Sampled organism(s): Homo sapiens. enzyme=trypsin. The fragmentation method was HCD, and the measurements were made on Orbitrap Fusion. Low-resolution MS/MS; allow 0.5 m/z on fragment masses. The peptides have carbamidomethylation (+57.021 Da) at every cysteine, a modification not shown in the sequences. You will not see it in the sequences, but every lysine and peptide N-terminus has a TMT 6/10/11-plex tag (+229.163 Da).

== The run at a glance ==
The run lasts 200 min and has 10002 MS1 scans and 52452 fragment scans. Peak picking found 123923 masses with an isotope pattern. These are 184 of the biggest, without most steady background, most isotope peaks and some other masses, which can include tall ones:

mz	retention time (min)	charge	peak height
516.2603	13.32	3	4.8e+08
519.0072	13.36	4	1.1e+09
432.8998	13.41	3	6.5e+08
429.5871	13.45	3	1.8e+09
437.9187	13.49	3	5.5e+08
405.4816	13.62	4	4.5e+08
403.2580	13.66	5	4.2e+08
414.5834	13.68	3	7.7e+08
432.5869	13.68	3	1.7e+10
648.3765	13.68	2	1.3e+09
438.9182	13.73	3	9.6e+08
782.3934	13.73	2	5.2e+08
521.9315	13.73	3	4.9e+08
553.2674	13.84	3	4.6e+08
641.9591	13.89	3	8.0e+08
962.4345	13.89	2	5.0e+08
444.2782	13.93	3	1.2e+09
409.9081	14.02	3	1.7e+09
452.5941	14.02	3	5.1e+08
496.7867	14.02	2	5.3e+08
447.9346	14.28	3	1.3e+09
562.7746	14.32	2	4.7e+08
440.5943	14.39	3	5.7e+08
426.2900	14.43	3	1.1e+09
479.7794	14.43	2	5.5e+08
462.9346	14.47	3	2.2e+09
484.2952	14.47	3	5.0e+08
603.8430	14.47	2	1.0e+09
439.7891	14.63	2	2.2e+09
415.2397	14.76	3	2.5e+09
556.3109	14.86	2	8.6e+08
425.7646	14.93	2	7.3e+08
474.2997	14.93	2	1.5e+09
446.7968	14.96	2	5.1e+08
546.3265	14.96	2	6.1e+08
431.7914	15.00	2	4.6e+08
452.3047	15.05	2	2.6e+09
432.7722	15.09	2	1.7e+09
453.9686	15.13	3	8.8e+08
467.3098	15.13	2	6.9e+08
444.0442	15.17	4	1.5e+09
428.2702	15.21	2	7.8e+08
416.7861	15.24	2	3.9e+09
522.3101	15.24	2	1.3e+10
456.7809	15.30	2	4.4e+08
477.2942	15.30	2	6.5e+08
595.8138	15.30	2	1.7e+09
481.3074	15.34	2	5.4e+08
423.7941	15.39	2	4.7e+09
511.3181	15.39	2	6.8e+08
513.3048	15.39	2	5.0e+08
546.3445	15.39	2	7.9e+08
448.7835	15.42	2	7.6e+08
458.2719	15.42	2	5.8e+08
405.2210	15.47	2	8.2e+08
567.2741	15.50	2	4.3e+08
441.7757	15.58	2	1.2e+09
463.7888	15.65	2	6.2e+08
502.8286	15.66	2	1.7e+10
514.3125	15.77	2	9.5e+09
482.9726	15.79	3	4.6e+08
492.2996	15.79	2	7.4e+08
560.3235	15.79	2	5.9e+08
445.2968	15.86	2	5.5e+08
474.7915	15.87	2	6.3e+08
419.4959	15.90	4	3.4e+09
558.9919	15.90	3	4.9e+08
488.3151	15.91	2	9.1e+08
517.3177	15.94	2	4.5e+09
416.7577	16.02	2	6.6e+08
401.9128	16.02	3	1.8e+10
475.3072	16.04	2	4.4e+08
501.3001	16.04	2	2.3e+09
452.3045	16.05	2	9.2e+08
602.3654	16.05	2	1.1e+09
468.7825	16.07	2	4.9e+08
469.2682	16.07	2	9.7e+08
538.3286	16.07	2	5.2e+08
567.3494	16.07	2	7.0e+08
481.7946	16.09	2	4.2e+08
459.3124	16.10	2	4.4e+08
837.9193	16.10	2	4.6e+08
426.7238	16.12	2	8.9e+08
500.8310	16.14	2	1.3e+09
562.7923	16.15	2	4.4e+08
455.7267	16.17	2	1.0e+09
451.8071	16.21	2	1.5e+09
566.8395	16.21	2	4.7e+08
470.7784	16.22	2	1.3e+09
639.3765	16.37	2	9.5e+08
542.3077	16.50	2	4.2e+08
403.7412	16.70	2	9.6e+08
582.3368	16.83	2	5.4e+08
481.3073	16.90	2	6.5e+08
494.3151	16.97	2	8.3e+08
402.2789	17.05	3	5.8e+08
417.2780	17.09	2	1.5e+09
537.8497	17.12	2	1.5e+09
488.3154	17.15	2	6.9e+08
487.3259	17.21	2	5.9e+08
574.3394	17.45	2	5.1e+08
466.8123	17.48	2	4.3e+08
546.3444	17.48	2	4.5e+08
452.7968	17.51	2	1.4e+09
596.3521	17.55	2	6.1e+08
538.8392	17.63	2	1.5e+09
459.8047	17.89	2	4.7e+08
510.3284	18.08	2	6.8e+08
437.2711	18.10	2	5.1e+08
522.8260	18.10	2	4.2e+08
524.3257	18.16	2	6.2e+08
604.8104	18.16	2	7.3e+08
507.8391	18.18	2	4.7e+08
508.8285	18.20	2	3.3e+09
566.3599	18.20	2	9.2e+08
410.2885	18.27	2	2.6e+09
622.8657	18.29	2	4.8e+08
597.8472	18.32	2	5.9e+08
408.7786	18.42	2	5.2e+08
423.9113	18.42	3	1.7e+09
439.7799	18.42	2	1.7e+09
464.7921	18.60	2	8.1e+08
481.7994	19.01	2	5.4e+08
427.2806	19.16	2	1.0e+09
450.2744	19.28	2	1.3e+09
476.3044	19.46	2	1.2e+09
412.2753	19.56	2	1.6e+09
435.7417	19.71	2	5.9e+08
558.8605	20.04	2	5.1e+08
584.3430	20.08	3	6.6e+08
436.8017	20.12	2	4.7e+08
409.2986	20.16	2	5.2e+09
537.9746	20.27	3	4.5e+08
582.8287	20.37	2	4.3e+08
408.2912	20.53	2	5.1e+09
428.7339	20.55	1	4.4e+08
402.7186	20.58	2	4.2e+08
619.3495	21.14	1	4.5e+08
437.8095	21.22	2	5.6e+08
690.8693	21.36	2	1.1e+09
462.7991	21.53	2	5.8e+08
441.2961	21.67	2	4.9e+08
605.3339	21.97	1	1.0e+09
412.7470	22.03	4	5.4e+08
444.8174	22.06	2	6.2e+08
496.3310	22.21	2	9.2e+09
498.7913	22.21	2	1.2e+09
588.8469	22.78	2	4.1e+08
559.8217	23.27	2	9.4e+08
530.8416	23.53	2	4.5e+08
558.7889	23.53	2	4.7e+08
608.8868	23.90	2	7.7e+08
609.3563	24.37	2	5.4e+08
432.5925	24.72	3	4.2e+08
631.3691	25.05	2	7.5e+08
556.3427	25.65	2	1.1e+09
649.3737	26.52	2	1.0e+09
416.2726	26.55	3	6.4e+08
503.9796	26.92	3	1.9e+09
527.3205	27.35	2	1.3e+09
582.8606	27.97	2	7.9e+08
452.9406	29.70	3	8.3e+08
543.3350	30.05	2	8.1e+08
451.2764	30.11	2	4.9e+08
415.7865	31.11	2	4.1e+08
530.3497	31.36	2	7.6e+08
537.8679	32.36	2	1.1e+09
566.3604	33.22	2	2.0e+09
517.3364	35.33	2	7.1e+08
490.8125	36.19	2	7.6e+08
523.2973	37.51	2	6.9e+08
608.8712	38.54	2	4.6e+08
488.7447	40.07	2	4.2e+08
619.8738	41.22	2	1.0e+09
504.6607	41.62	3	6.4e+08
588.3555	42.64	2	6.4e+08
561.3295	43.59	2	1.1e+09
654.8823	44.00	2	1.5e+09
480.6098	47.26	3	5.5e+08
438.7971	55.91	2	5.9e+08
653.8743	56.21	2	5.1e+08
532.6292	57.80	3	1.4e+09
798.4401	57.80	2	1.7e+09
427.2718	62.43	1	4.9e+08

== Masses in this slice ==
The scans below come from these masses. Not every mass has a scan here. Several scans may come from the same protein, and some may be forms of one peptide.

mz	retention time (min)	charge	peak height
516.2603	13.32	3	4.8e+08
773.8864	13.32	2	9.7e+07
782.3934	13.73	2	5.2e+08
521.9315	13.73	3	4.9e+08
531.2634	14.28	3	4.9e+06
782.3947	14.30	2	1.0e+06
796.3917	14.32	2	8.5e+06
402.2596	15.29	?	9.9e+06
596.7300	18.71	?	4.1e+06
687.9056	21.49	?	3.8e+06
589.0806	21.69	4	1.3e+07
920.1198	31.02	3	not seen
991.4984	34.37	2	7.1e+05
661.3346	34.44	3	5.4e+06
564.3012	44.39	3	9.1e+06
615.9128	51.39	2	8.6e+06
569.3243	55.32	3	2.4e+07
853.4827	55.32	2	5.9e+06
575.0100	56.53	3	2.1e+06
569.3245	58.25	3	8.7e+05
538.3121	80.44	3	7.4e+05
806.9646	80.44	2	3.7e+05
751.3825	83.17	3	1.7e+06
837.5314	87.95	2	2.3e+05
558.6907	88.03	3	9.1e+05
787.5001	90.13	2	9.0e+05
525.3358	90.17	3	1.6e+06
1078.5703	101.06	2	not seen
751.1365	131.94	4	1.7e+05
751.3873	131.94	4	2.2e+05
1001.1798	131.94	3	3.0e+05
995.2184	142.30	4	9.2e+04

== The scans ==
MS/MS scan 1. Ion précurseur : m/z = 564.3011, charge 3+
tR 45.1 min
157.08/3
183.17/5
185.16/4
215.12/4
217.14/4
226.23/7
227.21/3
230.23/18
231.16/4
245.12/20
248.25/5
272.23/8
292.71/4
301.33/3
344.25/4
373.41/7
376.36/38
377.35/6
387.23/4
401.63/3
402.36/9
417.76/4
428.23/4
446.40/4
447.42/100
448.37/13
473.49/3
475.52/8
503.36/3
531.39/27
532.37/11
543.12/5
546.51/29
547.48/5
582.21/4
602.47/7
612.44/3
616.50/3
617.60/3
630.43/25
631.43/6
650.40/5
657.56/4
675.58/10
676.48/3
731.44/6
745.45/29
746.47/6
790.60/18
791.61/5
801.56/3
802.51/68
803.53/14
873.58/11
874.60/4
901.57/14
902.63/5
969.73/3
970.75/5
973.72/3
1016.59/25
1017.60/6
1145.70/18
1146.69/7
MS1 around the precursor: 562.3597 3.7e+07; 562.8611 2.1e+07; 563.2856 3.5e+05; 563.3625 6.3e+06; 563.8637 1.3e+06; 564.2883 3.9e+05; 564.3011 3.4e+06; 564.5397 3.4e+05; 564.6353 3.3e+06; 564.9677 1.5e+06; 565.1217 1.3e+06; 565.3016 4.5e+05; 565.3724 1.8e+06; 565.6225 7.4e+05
Best match: GDEVDGVDEVAK
Estimated probability: 0.99
Peak assignments: y1 376.36, y2 447.42, y3 546.51, y4 675.58, y5 790.60, b2 402.36, b4 630.43, b5 745.45, b6 802.51, b7 901.57, b8 1016.59, b9 1145.70, y4-H2O 657.56, b4-H2O 612.44, a3 503.36, a4 602.47, a7 873.58, b3 or y8^2 531.39, y1 isotope 377.35, y2 isotope 448.37, y3 isotope 547.48, b4 isotope 631.43, y4 isotope 676.48, b5 isotope 746.47, y5 isotope 791.61, b6 isotope 803.53, b7 isotope 902.63, b8 isotope 1017.60, b9 isotope 1146.69

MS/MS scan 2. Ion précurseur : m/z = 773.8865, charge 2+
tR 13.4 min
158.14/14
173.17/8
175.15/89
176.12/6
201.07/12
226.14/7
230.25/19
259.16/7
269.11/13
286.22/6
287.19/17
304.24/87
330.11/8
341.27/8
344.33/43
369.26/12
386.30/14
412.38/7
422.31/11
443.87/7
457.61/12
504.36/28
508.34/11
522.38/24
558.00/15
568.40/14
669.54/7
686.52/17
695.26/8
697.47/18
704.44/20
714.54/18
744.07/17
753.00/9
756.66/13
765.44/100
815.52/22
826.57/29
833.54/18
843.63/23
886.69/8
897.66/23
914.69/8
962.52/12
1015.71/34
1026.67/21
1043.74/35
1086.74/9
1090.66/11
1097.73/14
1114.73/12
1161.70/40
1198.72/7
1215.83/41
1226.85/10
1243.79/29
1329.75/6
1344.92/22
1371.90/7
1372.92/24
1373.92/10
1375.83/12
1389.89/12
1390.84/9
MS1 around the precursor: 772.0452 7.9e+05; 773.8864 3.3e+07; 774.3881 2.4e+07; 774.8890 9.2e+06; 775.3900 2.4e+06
Best match: RAQEEAEAEER
Estimated probability: 0.99
Peak assignments: y1 175.15, y2 304.24, y4 504.36, y6 704.44, y7 833.54, y8 962.52, y9 1090.66, y10 1161.70, b1 386.30, b2 457.61, b4 714.54, b5 843.63, b6 914.69, b7 1043.74, b8 1114.73, b8^2 558.00, b9 1243.79, b10 1372.92, y2-H2O 286.22, y7-H2O 815.52, b3-NH3 568.40, b4-NH3 697.47, b5-NH3 826.57, b6-NH3 897.66, b7-NH3 1026.67, b8-NH3 1097.73, a6 886.69, a7 1015.71, a8 1086.74, a4 or y6-H2O 686.52, b10 isotope 1373.92

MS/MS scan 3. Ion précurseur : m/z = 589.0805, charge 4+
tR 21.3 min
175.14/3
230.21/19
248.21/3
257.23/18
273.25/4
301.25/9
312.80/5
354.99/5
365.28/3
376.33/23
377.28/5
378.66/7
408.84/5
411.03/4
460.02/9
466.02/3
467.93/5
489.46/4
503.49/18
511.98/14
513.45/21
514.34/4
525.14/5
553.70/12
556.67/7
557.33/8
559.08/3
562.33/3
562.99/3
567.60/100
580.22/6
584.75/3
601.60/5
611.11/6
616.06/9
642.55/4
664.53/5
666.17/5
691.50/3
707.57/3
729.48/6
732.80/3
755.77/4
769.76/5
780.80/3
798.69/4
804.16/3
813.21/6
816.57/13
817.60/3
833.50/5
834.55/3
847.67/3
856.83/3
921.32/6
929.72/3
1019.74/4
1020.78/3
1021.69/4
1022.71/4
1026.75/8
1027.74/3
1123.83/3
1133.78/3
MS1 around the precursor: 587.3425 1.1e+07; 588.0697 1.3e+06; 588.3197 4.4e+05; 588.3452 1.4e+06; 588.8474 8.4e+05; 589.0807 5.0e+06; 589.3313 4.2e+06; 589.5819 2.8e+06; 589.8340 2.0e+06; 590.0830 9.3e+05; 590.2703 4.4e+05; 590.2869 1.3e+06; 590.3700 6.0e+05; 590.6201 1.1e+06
Best match: APPGRPEAQPPPLSSEHK
Estimated probability: 0.99
Peak assignments: y1 376.33, y2 513.45, y2^2 257.23, y3 642.55, y4 729.48, y4^2 365.28, y5 816.57, y5^2 408.84, y6 929.72, y7 1026.75, y8 1123.83, y9^2 611.11, b1 301.25, b8^2 503.49, b9 1133.78, b9^2 567.60, b10^2 616.06, b11^2 664.53, b14^2 813.21, b5-NH3 691.50, a1 273.25, y1 isotope 377.28, y2 isotope 514.34, y5 isotope 817.60, y7 isotope 1027.74

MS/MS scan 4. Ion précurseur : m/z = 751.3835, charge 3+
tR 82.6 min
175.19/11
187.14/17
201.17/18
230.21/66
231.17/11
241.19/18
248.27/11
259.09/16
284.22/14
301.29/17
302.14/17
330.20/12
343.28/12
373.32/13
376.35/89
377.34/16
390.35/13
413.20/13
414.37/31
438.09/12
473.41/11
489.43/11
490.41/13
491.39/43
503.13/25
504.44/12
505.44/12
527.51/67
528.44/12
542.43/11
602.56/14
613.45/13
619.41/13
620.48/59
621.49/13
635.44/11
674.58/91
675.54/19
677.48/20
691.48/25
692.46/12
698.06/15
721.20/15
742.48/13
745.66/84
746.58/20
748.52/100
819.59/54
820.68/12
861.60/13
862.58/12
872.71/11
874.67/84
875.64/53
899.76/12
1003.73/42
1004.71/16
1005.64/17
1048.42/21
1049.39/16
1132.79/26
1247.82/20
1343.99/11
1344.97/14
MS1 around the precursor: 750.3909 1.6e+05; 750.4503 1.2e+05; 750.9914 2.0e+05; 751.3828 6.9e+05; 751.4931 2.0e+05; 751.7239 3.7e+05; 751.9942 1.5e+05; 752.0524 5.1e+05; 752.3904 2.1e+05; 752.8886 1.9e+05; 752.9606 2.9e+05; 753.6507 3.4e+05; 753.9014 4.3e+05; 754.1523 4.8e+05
Best match: ALLFAEEEDGEAGAEDK
Estimated probability: 0.99
Peak assignments: y1 376.35, y2 491.39, y3 620.48, y4 691.48, y5 748.52, y6 819.59, y8 1005.64, b1 301.29, b2 414.37, b3 527.51, b4 674.58, b6 874.67, b7 1003.73, b8 1132.79, b9 1247.82, y2-H2O 473.41, b15-H2O^2 872.71, y1 isotope 377.34, b3 isotope 528.44, y3 isotope 621.49, b4 isotope 675.54, y4 isotope 692.46, y6 isotope 820.68, b6 isotope 875.64, b7 isotope 1004.71

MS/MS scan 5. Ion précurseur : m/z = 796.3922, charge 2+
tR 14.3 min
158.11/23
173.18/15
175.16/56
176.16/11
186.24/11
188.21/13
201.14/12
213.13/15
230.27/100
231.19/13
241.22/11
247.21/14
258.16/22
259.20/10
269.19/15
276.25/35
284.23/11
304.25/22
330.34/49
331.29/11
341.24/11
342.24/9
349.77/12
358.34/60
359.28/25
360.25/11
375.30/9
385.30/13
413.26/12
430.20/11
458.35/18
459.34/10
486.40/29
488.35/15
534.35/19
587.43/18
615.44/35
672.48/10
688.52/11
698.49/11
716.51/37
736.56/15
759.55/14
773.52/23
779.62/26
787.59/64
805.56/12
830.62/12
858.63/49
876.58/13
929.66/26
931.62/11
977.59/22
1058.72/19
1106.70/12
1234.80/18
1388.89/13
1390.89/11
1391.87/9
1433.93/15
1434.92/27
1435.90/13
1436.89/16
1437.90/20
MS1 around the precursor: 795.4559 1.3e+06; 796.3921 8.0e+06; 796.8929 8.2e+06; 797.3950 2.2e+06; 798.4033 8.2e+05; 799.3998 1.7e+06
Best match: QQETAAAET(+27.99)ETR
Estimated probability: 0.85
Peak assignments: y1 175.16, y2 276.25, y4 534.35, y7 805.56, y8 876.58, y9 977.59, y10 1106.70, y11 1234.80, b1 358.34, b2 486.40, b3 615.44, b4 716.51, b6 858.63, b7 929.66, b8 1058.72, b4-H2O 698.49, a1 330.34, a2 458.35, a3 587.43, a4 688.52, a5 759.55, a6 830.62

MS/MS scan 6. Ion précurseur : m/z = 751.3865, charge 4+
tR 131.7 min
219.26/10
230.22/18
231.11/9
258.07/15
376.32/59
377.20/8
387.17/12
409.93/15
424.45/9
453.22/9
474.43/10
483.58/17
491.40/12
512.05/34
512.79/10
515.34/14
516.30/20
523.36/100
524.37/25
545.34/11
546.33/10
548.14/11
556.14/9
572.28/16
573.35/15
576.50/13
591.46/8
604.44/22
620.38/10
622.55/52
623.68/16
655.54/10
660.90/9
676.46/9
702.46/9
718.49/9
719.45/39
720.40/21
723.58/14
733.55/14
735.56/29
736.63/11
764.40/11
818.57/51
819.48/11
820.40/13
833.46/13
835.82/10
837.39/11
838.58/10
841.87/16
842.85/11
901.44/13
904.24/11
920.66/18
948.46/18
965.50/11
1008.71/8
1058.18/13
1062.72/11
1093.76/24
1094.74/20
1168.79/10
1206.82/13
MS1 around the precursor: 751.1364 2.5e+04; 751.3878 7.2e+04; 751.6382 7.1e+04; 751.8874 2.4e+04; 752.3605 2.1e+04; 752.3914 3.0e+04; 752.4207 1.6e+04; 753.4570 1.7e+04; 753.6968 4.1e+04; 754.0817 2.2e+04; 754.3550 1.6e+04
Best match: VADGM(+15.99)VFGALLPCEECSGQLVFK as its M+1 isotope
Estimated probability: 0.99
Peak assignments: y1 376.32, y2 523.36, y3 622.55, y4 735.56, y6 920.66, y12^2 841.87, b3 515.34, b4 572.28, b5 719.45, b6 818.57, b7 965.50, b8^2 512.05, b9 1093.76, b10 or y19-H2O^2 1206.82, y1 isotope 377.20, y2 isotope 524.37, y3 isotope 623.68, b5 isotope 720.40, y4 isotope 736.63, b6 isotope 819.48, b9 isotope 1094.74

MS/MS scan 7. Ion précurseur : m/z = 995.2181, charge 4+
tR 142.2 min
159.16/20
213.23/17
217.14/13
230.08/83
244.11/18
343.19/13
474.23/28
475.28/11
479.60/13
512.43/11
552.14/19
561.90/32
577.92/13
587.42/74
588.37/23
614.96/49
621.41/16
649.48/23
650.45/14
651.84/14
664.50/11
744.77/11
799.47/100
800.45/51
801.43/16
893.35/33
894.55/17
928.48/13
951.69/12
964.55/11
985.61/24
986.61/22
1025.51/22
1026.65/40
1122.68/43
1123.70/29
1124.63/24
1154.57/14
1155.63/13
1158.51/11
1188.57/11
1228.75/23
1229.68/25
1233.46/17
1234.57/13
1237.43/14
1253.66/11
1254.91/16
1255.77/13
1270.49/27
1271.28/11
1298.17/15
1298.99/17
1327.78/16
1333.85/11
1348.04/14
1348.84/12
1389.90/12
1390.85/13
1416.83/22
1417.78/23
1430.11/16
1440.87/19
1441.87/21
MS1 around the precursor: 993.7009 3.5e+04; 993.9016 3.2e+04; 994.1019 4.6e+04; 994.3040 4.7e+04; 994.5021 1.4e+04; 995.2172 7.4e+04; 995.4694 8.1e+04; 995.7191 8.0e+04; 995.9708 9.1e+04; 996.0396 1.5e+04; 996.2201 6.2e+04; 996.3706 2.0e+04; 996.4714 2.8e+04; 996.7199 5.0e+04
Best match: DELPDWNEVLPPWDREEDEVYPPGPYHPFPN
Estimated probability: 0.90
Peak assignments: y2 230.08, y8 928.48, y9 1025.51, y10 1122.68, y10^2 561.90, b3 587.42, b5 799.47, b6 985.61, b8 1228.75, b8^2 614.96, b9 1327.78, b10 1440.87, b18^2 1233.46, y2-NH3 213.23, y4 or b2 474.23, Imm-W 159.16, b3 isotope 588.37, b5 isotope 800.45, y10 isotope 1123.70, b10 isotope 1441.87

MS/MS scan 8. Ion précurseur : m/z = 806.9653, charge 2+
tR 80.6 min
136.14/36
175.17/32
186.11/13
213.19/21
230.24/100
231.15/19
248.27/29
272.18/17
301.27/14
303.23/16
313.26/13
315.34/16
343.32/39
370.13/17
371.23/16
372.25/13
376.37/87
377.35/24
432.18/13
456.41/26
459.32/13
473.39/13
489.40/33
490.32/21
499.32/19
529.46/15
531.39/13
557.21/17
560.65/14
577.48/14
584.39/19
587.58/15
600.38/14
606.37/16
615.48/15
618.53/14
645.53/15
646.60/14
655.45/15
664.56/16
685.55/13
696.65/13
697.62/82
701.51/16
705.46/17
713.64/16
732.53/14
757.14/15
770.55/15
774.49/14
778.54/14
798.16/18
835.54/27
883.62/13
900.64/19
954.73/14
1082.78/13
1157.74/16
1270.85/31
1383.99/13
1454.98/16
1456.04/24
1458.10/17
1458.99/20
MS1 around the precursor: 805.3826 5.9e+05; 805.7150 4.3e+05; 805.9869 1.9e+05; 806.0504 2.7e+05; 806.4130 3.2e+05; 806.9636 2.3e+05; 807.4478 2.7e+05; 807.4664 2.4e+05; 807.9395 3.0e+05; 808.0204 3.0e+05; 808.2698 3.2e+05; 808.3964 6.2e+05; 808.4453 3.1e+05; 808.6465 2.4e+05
Best match: LLQQ(+0.98)GLAQVEAGR
Estimated probability: 0.98
Peak assignments: y1 175.17, y3 303.23, y4 432.18, y5 531.39, y9 900.64, y11 1157.74, y12 1270.85, b1 343.32, b2 456.41, b3 584.39, b4 713.64, b5 770.55, b6 883.62, b7 954.73, b8 1082.78, a1 315.34, a4 685.55, precursor-H2O^2 798.16

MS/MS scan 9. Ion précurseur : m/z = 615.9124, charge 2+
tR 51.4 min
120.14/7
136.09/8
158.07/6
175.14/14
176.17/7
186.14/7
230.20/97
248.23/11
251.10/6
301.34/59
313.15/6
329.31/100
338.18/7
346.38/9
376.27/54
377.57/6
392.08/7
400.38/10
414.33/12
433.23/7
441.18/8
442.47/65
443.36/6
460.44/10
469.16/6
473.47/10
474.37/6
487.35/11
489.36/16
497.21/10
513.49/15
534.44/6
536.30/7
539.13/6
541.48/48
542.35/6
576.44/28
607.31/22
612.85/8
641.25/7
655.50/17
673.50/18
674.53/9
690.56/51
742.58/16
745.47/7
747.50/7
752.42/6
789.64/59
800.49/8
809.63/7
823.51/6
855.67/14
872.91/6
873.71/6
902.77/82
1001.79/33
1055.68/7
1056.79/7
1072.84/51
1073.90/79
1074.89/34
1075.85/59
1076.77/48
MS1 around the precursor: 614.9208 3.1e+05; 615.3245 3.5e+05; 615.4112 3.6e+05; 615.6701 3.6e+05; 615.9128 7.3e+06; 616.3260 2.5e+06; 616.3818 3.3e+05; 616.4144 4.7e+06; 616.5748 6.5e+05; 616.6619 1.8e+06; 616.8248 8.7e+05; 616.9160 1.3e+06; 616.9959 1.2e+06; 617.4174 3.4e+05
Best match: VIVNSLK
Estimated probability: 0.99
Peak assignments: y1 376.27, y2 489.36, y3 576.44, y4 690.56, y5 789.64, y6 902.77, b1 329.31, b2 442.47, b3 541.48, b4 655.50, b5 742.58, b6 855.67, y4-NH3 673.50, a1 301.34, a2 414.33, a3 513.49, precursor-H2O^2 607.31, b2 isotope 443.36, b3 isotope 542.35, y4-NH3 isotope 674.53

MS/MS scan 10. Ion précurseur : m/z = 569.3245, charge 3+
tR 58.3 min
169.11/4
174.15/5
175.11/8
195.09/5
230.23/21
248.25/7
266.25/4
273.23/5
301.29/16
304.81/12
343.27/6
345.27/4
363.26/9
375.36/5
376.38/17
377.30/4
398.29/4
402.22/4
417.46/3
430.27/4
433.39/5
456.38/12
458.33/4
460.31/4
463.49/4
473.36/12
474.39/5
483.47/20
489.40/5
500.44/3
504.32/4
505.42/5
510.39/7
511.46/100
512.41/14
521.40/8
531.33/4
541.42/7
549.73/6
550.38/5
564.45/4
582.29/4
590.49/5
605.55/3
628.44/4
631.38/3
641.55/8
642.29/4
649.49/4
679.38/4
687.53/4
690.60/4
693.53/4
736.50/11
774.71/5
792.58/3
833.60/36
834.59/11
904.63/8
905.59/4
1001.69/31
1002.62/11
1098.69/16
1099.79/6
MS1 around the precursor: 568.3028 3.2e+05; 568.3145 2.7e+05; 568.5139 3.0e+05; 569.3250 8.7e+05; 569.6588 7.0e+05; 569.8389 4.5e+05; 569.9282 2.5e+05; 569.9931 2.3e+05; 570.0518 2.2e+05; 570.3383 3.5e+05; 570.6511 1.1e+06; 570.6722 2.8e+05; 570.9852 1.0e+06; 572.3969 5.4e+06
Best match: APLPPPAPSQFQAR
Estimated probability: 0.99
Peak assignments: y4 521.40, y5 649.49, y6 736.50, y7 833.60, y7^2 417.46, y8 904.63, y9 1001.69, y10 1098.69, b1 301.29, b2 398.29, b3 511.46, b4^2 304.81, y4-NH3 504.32, b4-H2O 590.49, b5-H2O 687.53, a1 273.23, a3 483.47, b3 isotope 512.41, y7 isotope 834.59, y8 isotope 905.59, y9 isotope 1002.62, y10 isotope 1099.79

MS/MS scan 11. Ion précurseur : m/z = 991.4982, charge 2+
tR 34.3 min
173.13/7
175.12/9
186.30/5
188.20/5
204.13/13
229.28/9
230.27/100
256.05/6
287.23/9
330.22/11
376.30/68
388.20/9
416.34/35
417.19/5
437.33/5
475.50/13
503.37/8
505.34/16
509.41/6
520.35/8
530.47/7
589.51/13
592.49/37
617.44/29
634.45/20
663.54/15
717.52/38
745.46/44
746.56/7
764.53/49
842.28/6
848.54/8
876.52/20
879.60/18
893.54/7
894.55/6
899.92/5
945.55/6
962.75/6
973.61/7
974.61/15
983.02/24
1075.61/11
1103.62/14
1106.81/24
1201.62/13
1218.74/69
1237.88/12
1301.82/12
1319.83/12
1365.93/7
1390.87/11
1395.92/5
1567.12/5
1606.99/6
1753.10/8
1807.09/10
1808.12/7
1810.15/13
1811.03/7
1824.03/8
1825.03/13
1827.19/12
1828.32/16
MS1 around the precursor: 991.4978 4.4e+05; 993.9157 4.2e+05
Best match: GESNQMNLDTASEK
Estimated probability: 0.99
Peak assignments: y1 376.30, y2 505.34, y3 592.49, y4 663.54, y5 764.53, y6 879.60, y8 1106.81, y9 1237.88, y10 1365.93, b1 287.23, b2 416.34, b3 503.37, b4 617.44, b5 745.46, b6 876.52, b8 1103.62, b9 1218.74, b10 1319.83, b11 1390.87, b13 1606.99, y7-H2O 974.61, b7-NH3 973.61, b9-NH3 1201.62, b10-H2O 1301.82, a2 388.20, a3 475.50, a4 589.51, a5 717.52, a8 1075.61, a6 or y13^2 848.54, b2 isotope 417.19

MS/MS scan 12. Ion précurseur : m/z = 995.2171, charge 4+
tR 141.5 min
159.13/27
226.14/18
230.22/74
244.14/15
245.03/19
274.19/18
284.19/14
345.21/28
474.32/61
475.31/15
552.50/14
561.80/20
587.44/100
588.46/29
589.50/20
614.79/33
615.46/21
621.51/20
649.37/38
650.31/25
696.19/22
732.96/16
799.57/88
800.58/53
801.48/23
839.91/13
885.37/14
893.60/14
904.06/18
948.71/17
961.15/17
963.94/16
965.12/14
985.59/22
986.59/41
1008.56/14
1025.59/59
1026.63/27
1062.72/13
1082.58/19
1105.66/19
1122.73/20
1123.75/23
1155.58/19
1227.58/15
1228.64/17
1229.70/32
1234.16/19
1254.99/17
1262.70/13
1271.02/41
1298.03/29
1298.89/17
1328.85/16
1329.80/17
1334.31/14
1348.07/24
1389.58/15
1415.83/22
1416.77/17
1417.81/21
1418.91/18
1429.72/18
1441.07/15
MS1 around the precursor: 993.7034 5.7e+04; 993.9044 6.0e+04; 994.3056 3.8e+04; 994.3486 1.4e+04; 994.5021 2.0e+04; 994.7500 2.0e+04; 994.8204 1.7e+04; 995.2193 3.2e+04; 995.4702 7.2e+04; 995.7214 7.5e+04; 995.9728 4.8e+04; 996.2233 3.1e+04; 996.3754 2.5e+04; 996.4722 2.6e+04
Same precursor as scan 7. Shared peaks include that scan's b3, b5, b6, b8, b8^2, y2, y9 and y10.
Best match: DELPDWNEVLPPWDREEDEVYPPGPYHPFPN
Estimated probability: 0.90
Peak assignments: y2 230.22, y9 1025.59, y10 1122.73, b1 345.21, b3 587.44, b5 799.57, b6 985.59, b8 1228.64, b8^2 614.79, b19^2 1298.03, y9-NH3 1008.56, b7-NH3 1082.58, y4 or b2 474.32, Imm-W 159.13, b3 isotope 588.46, b5 isotope 800.58, y9 isotope 1026.63

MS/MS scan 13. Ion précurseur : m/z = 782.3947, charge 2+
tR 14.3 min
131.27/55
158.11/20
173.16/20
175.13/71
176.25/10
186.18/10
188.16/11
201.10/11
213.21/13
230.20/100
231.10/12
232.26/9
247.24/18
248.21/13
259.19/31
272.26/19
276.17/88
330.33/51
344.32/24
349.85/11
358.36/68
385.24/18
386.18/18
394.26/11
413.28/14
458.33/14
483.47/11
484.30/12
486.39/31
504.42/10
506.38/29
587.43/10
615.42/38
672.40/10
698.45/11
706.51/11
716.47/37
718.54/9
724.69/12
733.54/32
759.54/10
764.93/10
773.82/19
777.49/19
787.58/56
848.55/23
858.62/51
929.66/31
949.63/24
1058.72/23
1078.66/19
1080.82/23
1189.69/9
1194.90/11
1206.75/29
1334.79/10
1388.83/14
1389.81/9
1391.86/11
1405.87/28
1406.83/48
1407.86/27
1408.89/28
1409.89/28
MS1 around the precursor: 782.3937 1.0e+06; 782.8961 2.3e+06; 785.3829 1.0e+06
Compared with scan 5, the neutral mass is about 28.00 Da lighter. The peaks in common include that scan's b2, b3, b4, b6, b7, b8, y1 and y2. Shifted by that mass: that scan's y4 to 506.38, y7 to 777.49, y8 to 848.55, y9 to 949.63, y10 to 1078.66.
Best match: QQETAAAETETR
Estimated probability: 0.99
Peak assignments: y1 175.13, y2 276.17, y4 506.38, y6 706.51, y7 777.49, y8 848.55, y9 949.63, y10 1078.66, y11 1206.75, b1 358.36, b2 486.39, b3 615.42, b4 716.47, b5 787.58, b6 858.62, b7 929.66, b8 1058.72, b11 1389.81, y11-NH3 1189.69, b4-H2O 698.45, a1 330.33, a2 458.33, a3 587.43, a5 759.54

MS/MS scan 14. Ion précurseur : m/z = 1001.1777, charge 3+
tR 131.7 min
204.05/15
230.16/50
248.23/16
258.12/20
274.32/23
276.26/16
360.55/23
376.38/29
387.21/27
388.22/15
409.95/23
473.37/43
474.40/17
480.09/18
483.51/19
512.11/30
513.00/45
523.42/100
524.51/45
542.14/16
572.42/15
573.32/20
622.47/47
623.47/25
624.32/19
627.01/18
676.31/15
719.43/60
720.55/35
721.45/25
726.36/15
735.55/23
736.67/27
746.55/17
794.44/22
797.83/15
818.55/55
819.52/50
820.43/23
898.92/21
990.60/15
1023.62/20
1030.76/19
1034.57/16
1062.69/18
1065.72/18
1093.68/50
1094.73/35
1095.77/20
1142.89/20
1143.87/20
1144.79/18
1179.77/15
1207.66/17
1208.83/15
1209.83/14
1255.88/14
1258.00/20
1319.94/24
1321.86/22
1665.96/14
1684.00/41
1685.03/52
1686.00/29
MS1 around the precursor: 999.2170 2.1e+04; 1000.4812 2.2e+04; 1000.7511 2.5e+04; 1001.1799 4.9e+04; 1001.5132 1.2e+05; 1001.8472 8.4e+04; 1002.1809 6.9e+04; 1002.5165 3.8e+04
Best match: VADGM(+15.99)VFGALLPCEECSGQLVFK
Estimated probability: 0.99
Peak assignments: y1 376.38, y2 523.42, y3 622.47, y4 735.55, y13^2 898.92, y15^2 990.60, b4 572.42, b5 719.43, b6 818.55, b6^2 409.95, b7^2 483.51, b9 1093.68, b11 1319.94, y2 isotope 524.51, y3 isotope 623.47, b5 isotope 720.55, b9 isotope 1094.73

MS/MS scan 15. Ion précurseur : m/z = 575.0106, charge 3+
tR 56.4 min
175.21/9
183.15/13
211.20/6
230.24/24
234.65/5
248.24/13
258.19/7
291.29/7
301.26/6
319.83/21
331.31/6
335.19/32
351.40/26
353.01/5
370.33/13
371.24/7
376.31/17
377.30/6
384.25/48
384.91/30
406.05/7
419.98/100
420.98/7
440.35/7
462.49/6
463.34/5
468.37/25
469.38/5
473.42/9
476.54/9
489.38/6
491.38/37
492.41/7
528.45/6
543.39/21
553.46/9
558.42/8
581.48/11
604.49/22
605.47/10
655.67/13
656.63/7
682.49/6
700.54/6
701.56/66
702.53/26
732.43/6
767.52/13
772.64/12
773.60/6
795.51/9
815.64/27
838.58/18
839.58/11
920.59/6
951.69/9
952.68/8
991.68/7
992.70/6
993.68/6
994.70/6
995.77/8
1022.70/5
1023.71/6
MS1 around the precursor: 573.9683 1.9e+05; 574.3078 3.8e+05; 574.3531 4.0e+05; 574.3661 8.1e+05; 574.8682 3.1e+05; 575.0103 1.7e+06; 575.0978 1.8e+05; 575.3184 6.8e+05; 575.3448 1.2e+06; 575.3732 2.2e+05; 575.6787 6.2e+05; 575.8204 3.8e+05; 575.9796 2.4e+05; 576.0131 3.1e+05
Best match: THLGEALAPLS(+27.99)K
Estimated probability: 0.90
Peak assignments: y1 376.31, y2 491.38, y3 604.49, y4 701.56, y4^2 351.40, y5 772.64, y8^2 543.39, b1 331.31, b2 468.37, b3 581.48, b3^2 291.29, b4^2 319.83, b5 767.52, b5^2 384.25, b6 838.58, b6^2 419.98, b7 951.69, b7^2 476.54, b8 1022.70, y2-H2O 473.42, a2 440.35, a3 553.46, b2 isotope 469.38, y2 isotope 492.41, y3 isotope 605.47, y4 isotope 702.53, y5 isotope 773.60, b6 isotope 839.58

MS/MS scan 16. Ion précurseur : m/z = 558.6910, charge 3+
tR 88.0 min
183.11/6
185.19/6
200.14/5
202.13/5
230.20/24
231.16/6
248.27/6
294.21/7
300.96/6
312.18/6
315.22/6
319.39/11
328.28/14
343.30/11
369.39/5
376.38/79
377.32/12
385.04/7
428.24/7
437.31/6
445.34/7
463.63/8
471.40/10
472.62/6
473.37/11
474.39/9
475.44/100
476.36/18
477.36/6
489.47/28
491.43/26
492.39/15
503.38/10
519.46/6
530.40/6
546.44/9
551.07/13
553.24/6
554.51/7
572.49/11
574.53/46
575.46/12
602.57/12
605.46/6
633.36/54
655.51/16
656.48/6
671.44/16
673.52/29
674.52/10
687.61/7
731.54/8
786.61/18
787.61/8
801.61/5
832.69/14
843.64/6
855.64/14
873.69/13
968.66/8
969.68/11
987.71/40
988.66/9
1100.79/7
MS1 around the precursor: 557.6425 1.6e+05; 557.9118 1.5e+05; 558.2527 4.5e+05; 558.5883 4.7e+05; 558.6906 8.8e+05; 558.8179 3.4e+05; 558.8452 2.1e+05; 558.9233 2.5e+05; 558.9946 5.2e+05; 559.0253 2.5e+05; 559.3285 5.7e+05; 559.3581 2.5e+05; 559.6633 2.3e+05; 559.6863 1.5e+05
Best match: IQTTLSNLVVK
Estimated probability: 0.99
Peak assignments: y1 376.38, y2 475.44, y3 574.53, y4 687.61, y5 801.61, y9^2 602.57, b1 343.30, b2 471.40, b3 572.49, b4 673.52, b5 786.61, b6 873.69, b6^2 437.31, b7 987.71, b8 1100.79, b8^2 551.07, b3-H2O 554.51, b4-H2O 655.51, b5-H2O^2 385.04, b6-H2O 855.64, b7-H2O 969.68, y1 isotope 377.32, y2 isotope 476.36, y3 isotope 575.46, b4 isotope 674.52, b5 isotope 787.61, b7 isotope 988.66

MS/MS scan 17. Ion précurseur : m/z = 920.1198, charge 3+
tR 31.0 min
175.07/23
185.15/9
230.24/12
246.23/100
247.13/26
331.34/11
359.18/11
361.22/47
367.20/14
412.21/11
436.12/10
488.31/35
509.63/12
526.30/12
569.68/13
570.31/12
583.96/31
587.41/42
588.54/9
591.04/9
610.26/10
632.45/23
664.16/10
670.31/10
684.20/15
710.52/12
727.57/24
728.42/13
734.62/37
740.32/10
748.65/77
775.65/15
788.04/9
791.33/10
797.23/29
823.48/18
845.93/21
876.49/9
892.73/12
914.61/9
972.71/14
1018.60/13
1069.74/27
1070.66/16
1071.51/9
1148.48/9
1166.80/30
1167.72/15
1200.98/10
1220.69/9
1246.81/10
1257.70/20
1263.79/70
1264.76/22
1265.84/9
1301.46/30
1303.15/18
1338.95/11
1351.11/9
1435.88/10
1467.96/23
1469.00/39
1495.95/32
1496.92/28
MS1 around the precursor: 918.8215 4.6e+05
Best match: EEVPRPAEQTEPPPSGTPGPDDAR
Estimated probability: 0.99
Peak assignments: y1 175.07, y2 246.23, y3 361.22, y7 727.57, y10 972.71, y11 1069.74, y12 1166.80, y12^2 583.96, y13 1263.79, y13^2 632.45, y23^2 1200.98, b1 359.18, b2 488.31, b3 587.41, b8^2 569.68, b10^2 684.20, b11 1495.95, b11^2 748.65, b12^2 797.23, b13^2 845.93, y7-NH3 710.52, b12-H2O^2 788.04, a1 331.34, precursor-H2O^3 914.61, b3 isotope 588.54, y7 isotope 728.42, y11 isotope 1070.66, y12 isotope 1167.72, y13 isotope 1264.76, b11 isotope 1496.92

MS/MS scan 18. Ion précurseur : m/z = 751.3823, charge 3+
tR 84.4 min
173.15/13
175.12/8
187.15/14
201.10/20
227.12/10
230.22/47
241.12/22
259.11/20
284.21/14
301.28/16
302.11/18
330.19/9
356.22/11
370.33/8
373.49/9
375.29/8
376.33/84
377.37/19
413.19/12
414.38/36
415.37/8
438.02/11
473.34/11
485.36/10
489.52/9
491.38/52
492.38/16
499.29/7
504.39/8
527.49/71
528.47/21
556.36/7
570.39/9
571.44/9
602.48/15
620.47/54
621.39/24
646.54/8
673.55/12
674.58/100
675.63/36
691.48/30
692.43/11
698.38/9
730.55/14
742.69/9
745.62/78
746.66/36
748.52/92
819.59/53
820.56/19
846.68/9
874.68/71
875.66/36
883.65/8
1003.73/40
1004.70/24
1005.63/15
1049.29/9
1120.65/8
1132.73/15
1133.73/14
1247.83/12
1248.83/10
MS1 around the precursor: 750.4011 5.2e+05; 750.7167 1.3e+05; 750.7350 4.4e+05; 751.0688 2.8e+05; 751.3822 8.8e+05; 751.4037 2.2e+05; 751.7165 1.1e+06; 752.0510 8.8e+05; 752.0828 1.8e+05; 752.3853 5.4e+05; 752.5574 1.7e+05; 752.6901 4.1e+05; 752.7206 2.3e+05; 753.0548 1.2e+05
Same precursor as scan 4, but 2 min later. Shared peaks include scan 4's b8, b9, y1, y2, y3, y4, y5 and y6.
Best match: ALLFAEEEDGEAGAEDK
Estimated probability: 0.99
Peak assignments: y1 376.33, y2 491.38, y3 620.47, y4 691.48, y5 748.52, y6 819.59, y9 1120.65, b1 301.28, b2 414.38, b3 527.49, b4 674.58, b5 745.62, b5^2 373.49, b6 874.68, b6^2 438.02, b7 1003.73, b8 1132.73, b9 1247.83, y3-H2O 602.48, y4-H2O 673.55, y5-H2O 730.55, a4 646.54, a6 846.68, y1 isotope 377.37, b2 isotope 415.37, y2 isotope 492.38, b3 isotope 528.47, y3 isotope 621.39, b4 isotope 675.63, y4 isotope 692.43, b5 isotope 746.66, y6 isotope 820.56, b6 isotope 875.66, b7 isotope 1004.70, b8 isotope 1133.73, b9 isotope 1248.83

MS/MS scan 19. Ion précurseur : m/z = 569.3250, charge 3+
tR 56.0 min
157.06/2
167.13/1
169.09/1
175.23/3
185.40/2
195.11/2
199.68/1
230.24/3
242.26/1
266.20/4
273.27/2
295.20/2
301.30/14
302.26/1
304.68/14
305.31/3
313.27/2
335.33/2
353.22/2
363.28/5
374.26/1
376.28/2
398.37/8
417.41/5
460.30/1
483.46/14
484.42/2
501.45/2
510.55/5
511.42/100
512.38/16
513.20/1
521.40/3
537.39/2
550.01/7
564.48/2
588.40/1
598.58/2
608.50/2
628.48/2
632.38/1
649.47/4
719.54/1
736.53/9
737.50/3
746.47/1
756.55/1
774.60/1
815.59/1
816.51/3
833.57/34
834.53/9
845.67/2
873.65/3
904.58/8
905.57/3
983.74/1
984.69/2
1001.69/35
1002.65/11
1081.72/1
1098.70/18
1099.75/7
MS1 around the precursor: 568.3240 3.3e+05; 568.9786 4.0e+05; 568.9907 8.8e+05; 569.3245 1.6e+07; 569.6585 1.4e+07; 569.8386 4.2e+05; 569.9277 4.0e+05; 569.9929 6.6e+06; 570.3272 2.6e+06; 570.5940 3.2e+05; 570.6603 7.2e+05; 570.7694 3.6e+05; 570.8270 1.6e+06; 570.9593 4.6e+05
Same precursor as scan 10, but 2 min earlier. The peaks in common include scan 10's y4, y5, y6, y7, y7^2, y8, y9 and y10.
Best match: APLPPPAPSQFQAR
Estimated probability: 0.99
Peak assignments: y1 175.23, y4 521.40, y5 649.47, y6 736.53, y7 833.57, y7^2 417.41, y8 904.58, y9 1001.69, y10 1098.70, y10^2 550.01, b1 301.30, b2 398.37, b3 511.42, b4^2 304.68, b7 873.65, y7-NH3 816.51, a3 483.46, b3 isotope 512.38, y6 isotope 737.50, y7 isotope 834.53, y8 isotope 905.57, y9 isotope 1002.65, y10 isotope 1099.75

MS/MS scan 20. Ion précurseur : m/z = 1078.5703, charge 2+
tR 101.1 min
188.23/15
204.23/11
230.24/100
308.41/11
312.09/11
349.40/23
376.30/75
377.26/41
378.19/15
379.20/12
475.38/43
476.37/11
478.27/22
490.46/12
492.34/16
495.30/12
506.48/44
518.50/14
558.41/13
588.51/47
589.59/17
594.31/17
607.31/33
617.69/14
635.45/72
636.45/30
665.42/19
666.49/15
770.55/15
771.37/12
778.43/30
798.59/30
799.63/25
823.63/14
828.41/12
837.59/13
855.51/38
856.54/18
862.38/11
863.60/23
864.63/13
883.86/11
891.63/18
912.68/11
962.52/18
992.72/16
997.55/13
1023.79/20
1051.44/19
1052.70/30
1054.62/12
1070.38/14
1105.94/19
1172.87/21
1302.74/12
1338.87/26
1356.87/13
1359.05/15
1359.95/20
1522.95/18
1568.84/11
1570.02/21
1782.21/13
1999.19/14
Best match: FEEYGPVIECDIVK
Estimated probability: 0.99
Peak assignments: y1 376.30, y2 475.38, y3 588.51, y5 863.60, y6 992.72, y7 1105.94, y10 1359.05, b2 506.48, b3 635.45, b4 798.59, b5 855.51, b7 1051.44, b11 1568.84, b5-H2O 837.59, a1 349.40, a2 478.27, a3 607.31, a4 770.55, y2 isotope 476.37, y3 isotope 589.59, b3 isotope 636.45, b5 isotope 856.54, y5 isotope 864.63

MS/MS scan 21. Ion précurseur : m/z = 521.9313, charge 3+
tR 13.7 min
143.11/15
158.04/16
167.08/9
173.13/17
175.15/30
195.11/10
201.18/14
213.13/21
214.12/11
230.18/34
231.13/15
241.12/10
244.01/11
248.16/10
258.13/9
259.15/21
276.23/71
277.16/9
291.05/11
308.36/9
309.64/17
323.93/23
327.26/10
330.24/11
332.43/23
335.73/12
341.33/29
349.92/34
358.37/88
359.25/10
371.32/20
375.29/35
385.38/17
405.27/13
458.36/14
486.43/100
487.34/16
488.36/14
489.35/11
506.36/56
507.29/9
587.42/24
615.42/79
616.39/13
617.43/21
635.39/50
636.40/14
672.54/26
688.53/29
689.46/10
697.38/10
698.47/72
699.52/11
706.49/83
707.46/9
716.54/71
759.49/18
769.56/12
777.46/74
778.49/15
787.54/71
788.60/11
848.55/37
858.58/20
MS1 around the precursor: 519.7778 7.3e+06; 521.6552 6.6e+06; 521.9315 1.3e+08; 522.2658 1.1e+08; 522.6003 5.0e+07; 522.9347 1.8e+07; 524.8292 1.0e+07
The same neutral mass as scan 13, in a different charge state. Shared peaks include that scan's b5, b6, y1, y2, y4, y6, y7 and y8.
Best match: QQETAAAETETR
Estimated probability: 0.99
Peak assignments: y1 175.15, y2 276.23, y3 405.27, y4 506.36, y5 635.39, y6 706.49, y7 777.46, y8 848.55, b1 358.37, b2 486.43, b3 615.42, b4 716.54, b5 787.54, b6 858.58, y5-H2O 617.43, b4-H2O 698.47, b5-H2O 769.56, a2 458.36, a3 587.42, a4 688.53, a5 or y7-H2O 759.49, b1 isotope 359.25, b2 isotope 487.34, y4 isotope 507.29, b3 isotope 616.39, y5 isotope 636.40, b4-H2O isotope 699.52, y6 isotope 707.46, y7 isotope 778.49, b5 isotope 788.60

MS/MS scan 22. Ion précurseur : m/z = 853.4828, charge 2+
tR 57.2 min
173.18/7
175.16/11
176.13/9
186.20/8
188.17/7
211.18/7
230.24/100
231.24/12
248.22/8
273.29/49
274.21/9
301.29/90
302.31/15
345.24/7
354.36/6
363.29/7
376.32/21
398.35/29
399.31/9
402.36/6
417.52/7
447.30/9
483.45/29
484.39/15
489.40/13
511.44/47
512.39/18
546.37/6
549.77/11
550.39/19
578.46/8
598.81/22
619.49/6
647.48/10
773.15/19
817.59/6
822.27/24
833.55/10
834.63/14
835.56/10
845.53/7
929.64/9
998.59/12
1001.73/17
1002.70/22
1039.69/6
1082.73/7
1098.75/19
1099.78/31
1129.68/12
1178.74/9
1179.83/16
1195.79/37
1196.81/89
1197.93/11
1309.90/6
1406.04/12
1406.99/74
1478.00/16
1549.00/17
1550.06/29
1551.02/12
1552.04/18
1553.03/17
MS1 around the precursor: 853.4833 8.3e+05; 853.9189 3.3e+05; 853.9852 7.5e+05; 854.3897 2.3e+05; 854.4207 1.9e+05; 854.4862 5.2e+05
Same neutral mass as scan 10, in a different charge state. Shared peaks include that scan's b1, b2, b3, y7, y7^2, y9 and y10.
Best match: APLPPPAPSQFQAR
Estimated probability: 0.99
Peak assignments: y1 175.16, y7 833.55, y7^2 417.52, y9 1001.73, y10 1098.75, y11 1195.79, b1 301.29, b2 398.35, b3 511.44, y11-NH3 1178.74, b9-H2O 1039.69, a1 273.29, a3 483.45, b2 isotope 399.31, b3 isotope 512.39

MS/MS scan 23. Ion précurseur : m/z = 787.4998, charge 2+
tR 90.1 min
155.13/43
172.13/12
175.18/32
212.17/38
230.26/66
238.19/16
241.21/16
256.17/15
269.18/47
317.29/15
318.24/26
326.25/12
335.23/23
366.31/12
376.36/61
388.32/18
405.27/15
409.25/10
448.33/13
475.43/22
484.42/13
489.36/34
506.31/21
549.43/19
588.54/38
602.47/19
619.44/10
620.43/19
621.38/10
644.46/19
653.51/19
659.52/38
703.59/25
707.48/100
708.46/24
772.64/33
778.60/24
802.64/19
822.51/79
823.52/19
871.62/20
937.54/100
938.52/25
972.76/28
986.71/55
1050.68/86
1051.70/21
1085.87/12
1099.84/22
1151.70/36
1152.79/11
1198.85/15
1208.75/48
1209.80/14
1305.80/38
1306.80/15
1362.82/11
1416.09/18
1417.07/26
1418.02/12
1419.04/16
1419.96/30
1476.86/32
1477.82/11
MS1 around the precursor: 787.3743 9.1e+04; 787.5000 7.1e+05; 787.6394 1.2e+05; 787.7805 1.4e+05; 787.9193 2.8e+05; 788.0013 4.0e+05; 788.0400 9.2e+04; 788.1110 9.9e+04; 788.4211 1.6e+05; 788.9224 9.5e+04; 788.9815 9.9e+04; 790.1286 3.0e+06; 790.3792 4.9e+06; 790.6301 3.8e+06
Best match: SATLGLVDIVK
Estimated probability: 0.99
Peak assignments: y1 376.36, y2 475.43, y3 588.54, y4 703.59, y5 802.64, y7 972.76, y8 1085.87, b1 317.29, b2 388.32, b3 489.36, b4 602.47, b5 659.52, b6 772.64, b7 871.62, b8 986.71, b9 1099.84, b10 1198.85, precursor-H2O^2 778.60

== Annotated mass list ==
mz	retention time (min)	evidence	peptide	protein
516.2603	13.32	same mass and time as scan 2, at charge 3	RAQEEAEAEER	VGF
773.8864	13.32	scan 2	RAQEEAEAEER	VGF
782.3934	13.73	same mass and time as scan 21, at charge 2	QQETAAAETETR	VGF
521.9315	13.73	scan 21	QQETAAAETETR	VGF
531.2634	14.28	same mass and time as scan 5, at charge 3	QQETAAAET(+27.99)ETR	VGF
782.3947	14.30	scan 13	QQETAAAETETR	VGF
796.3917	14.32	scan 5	QQETAAAET(+27.99)ETR	VGF
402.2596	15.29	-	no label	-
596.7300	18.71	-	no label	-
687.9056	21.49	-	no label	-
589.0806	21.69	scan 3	APPGRPEAQPPPLSSEHK	VGF
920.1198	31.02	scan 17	EEVPRPAEQTEPPPSGTPGPDDAR	CUX1
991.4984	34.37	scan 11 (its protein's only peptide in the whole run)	GESNQMNLDTASEK	RNF2 (rests on one peptide)
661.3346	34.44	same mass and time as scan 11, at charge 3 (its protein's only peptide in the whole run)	GESNQMNLDTASEK	RNF2 (rests on one peptide)
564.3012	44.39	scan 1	GDEVDGVDEVAK	PARP1
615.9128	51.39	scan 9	VIVNSLK	ASAH1
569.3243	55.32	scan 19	APLPPPAPSQFQAR	VGF
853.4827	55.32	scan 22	APLPPPAPSQFQAR	VGF
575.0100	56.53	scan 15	THLGEALAPLS(+27.99)K	VGF
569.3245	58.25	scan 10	APLPPPAPSQFQAR	VGF
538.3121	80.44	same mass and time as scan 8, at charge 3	LLQQ(+0.98)GLAQVEAGR	VGF
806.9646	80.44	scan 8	LLQQ(+0.98)GLAQVEAGR	VGF
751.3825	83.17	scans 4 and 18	ALLFAEEEDGEAGAEDK	VGF
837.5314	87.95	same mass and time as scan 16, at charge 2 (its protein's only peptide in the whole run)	IQTTLSNLVVK	MCM10 (rests on one peptide)
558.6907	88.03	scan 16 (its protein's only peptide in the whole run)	IQTTLSNLVVK	MCM10 (rests on one peptide)
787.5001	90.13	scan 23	SATLGLVDIVK	PARP1
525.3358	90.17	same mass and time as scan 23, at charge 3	SATLGLVDIVK	PARP1
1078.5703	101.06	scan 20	FEEYGPVIECDIVK	RBM4 (or a close relative)
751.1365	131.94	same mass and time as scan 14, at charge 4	VADGM(+15.99)VFGALLPCEECSGQLVFK	PARP1
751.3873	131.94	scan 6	VADGM(+15.99)VFGALLPCEECSGQLVFK as its M+1 isotope	PARP1
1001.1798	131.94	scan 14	VADGM(+15.99)VFGALLPCEECSGQLVFK	PARP1
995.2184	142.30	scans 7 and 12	DELPDWNEVLPPWDREEDEVYPPGPYHPFPN	VGF

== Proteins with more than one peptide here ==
- Scans 1, 6, 14 and 23: 3 peptides of Poly [ADP-ribose] polymerase 1 (PARP1, P09874). These scans cover residues 210-221, 283-305 and 554-564 of its 1014 residues.
- Scans 2, 3, 4, 5, 7, 8, 10, 12, 13, 15, 18, 19, 21 and 22: 8 peptides of Neurosecretory protein VGF (VGF, O15240). These scans cover residues 23-40, 177-188, 221-234, 256-267, 296-308, 402-418, 518-548 and 585-595 of its 615 residues.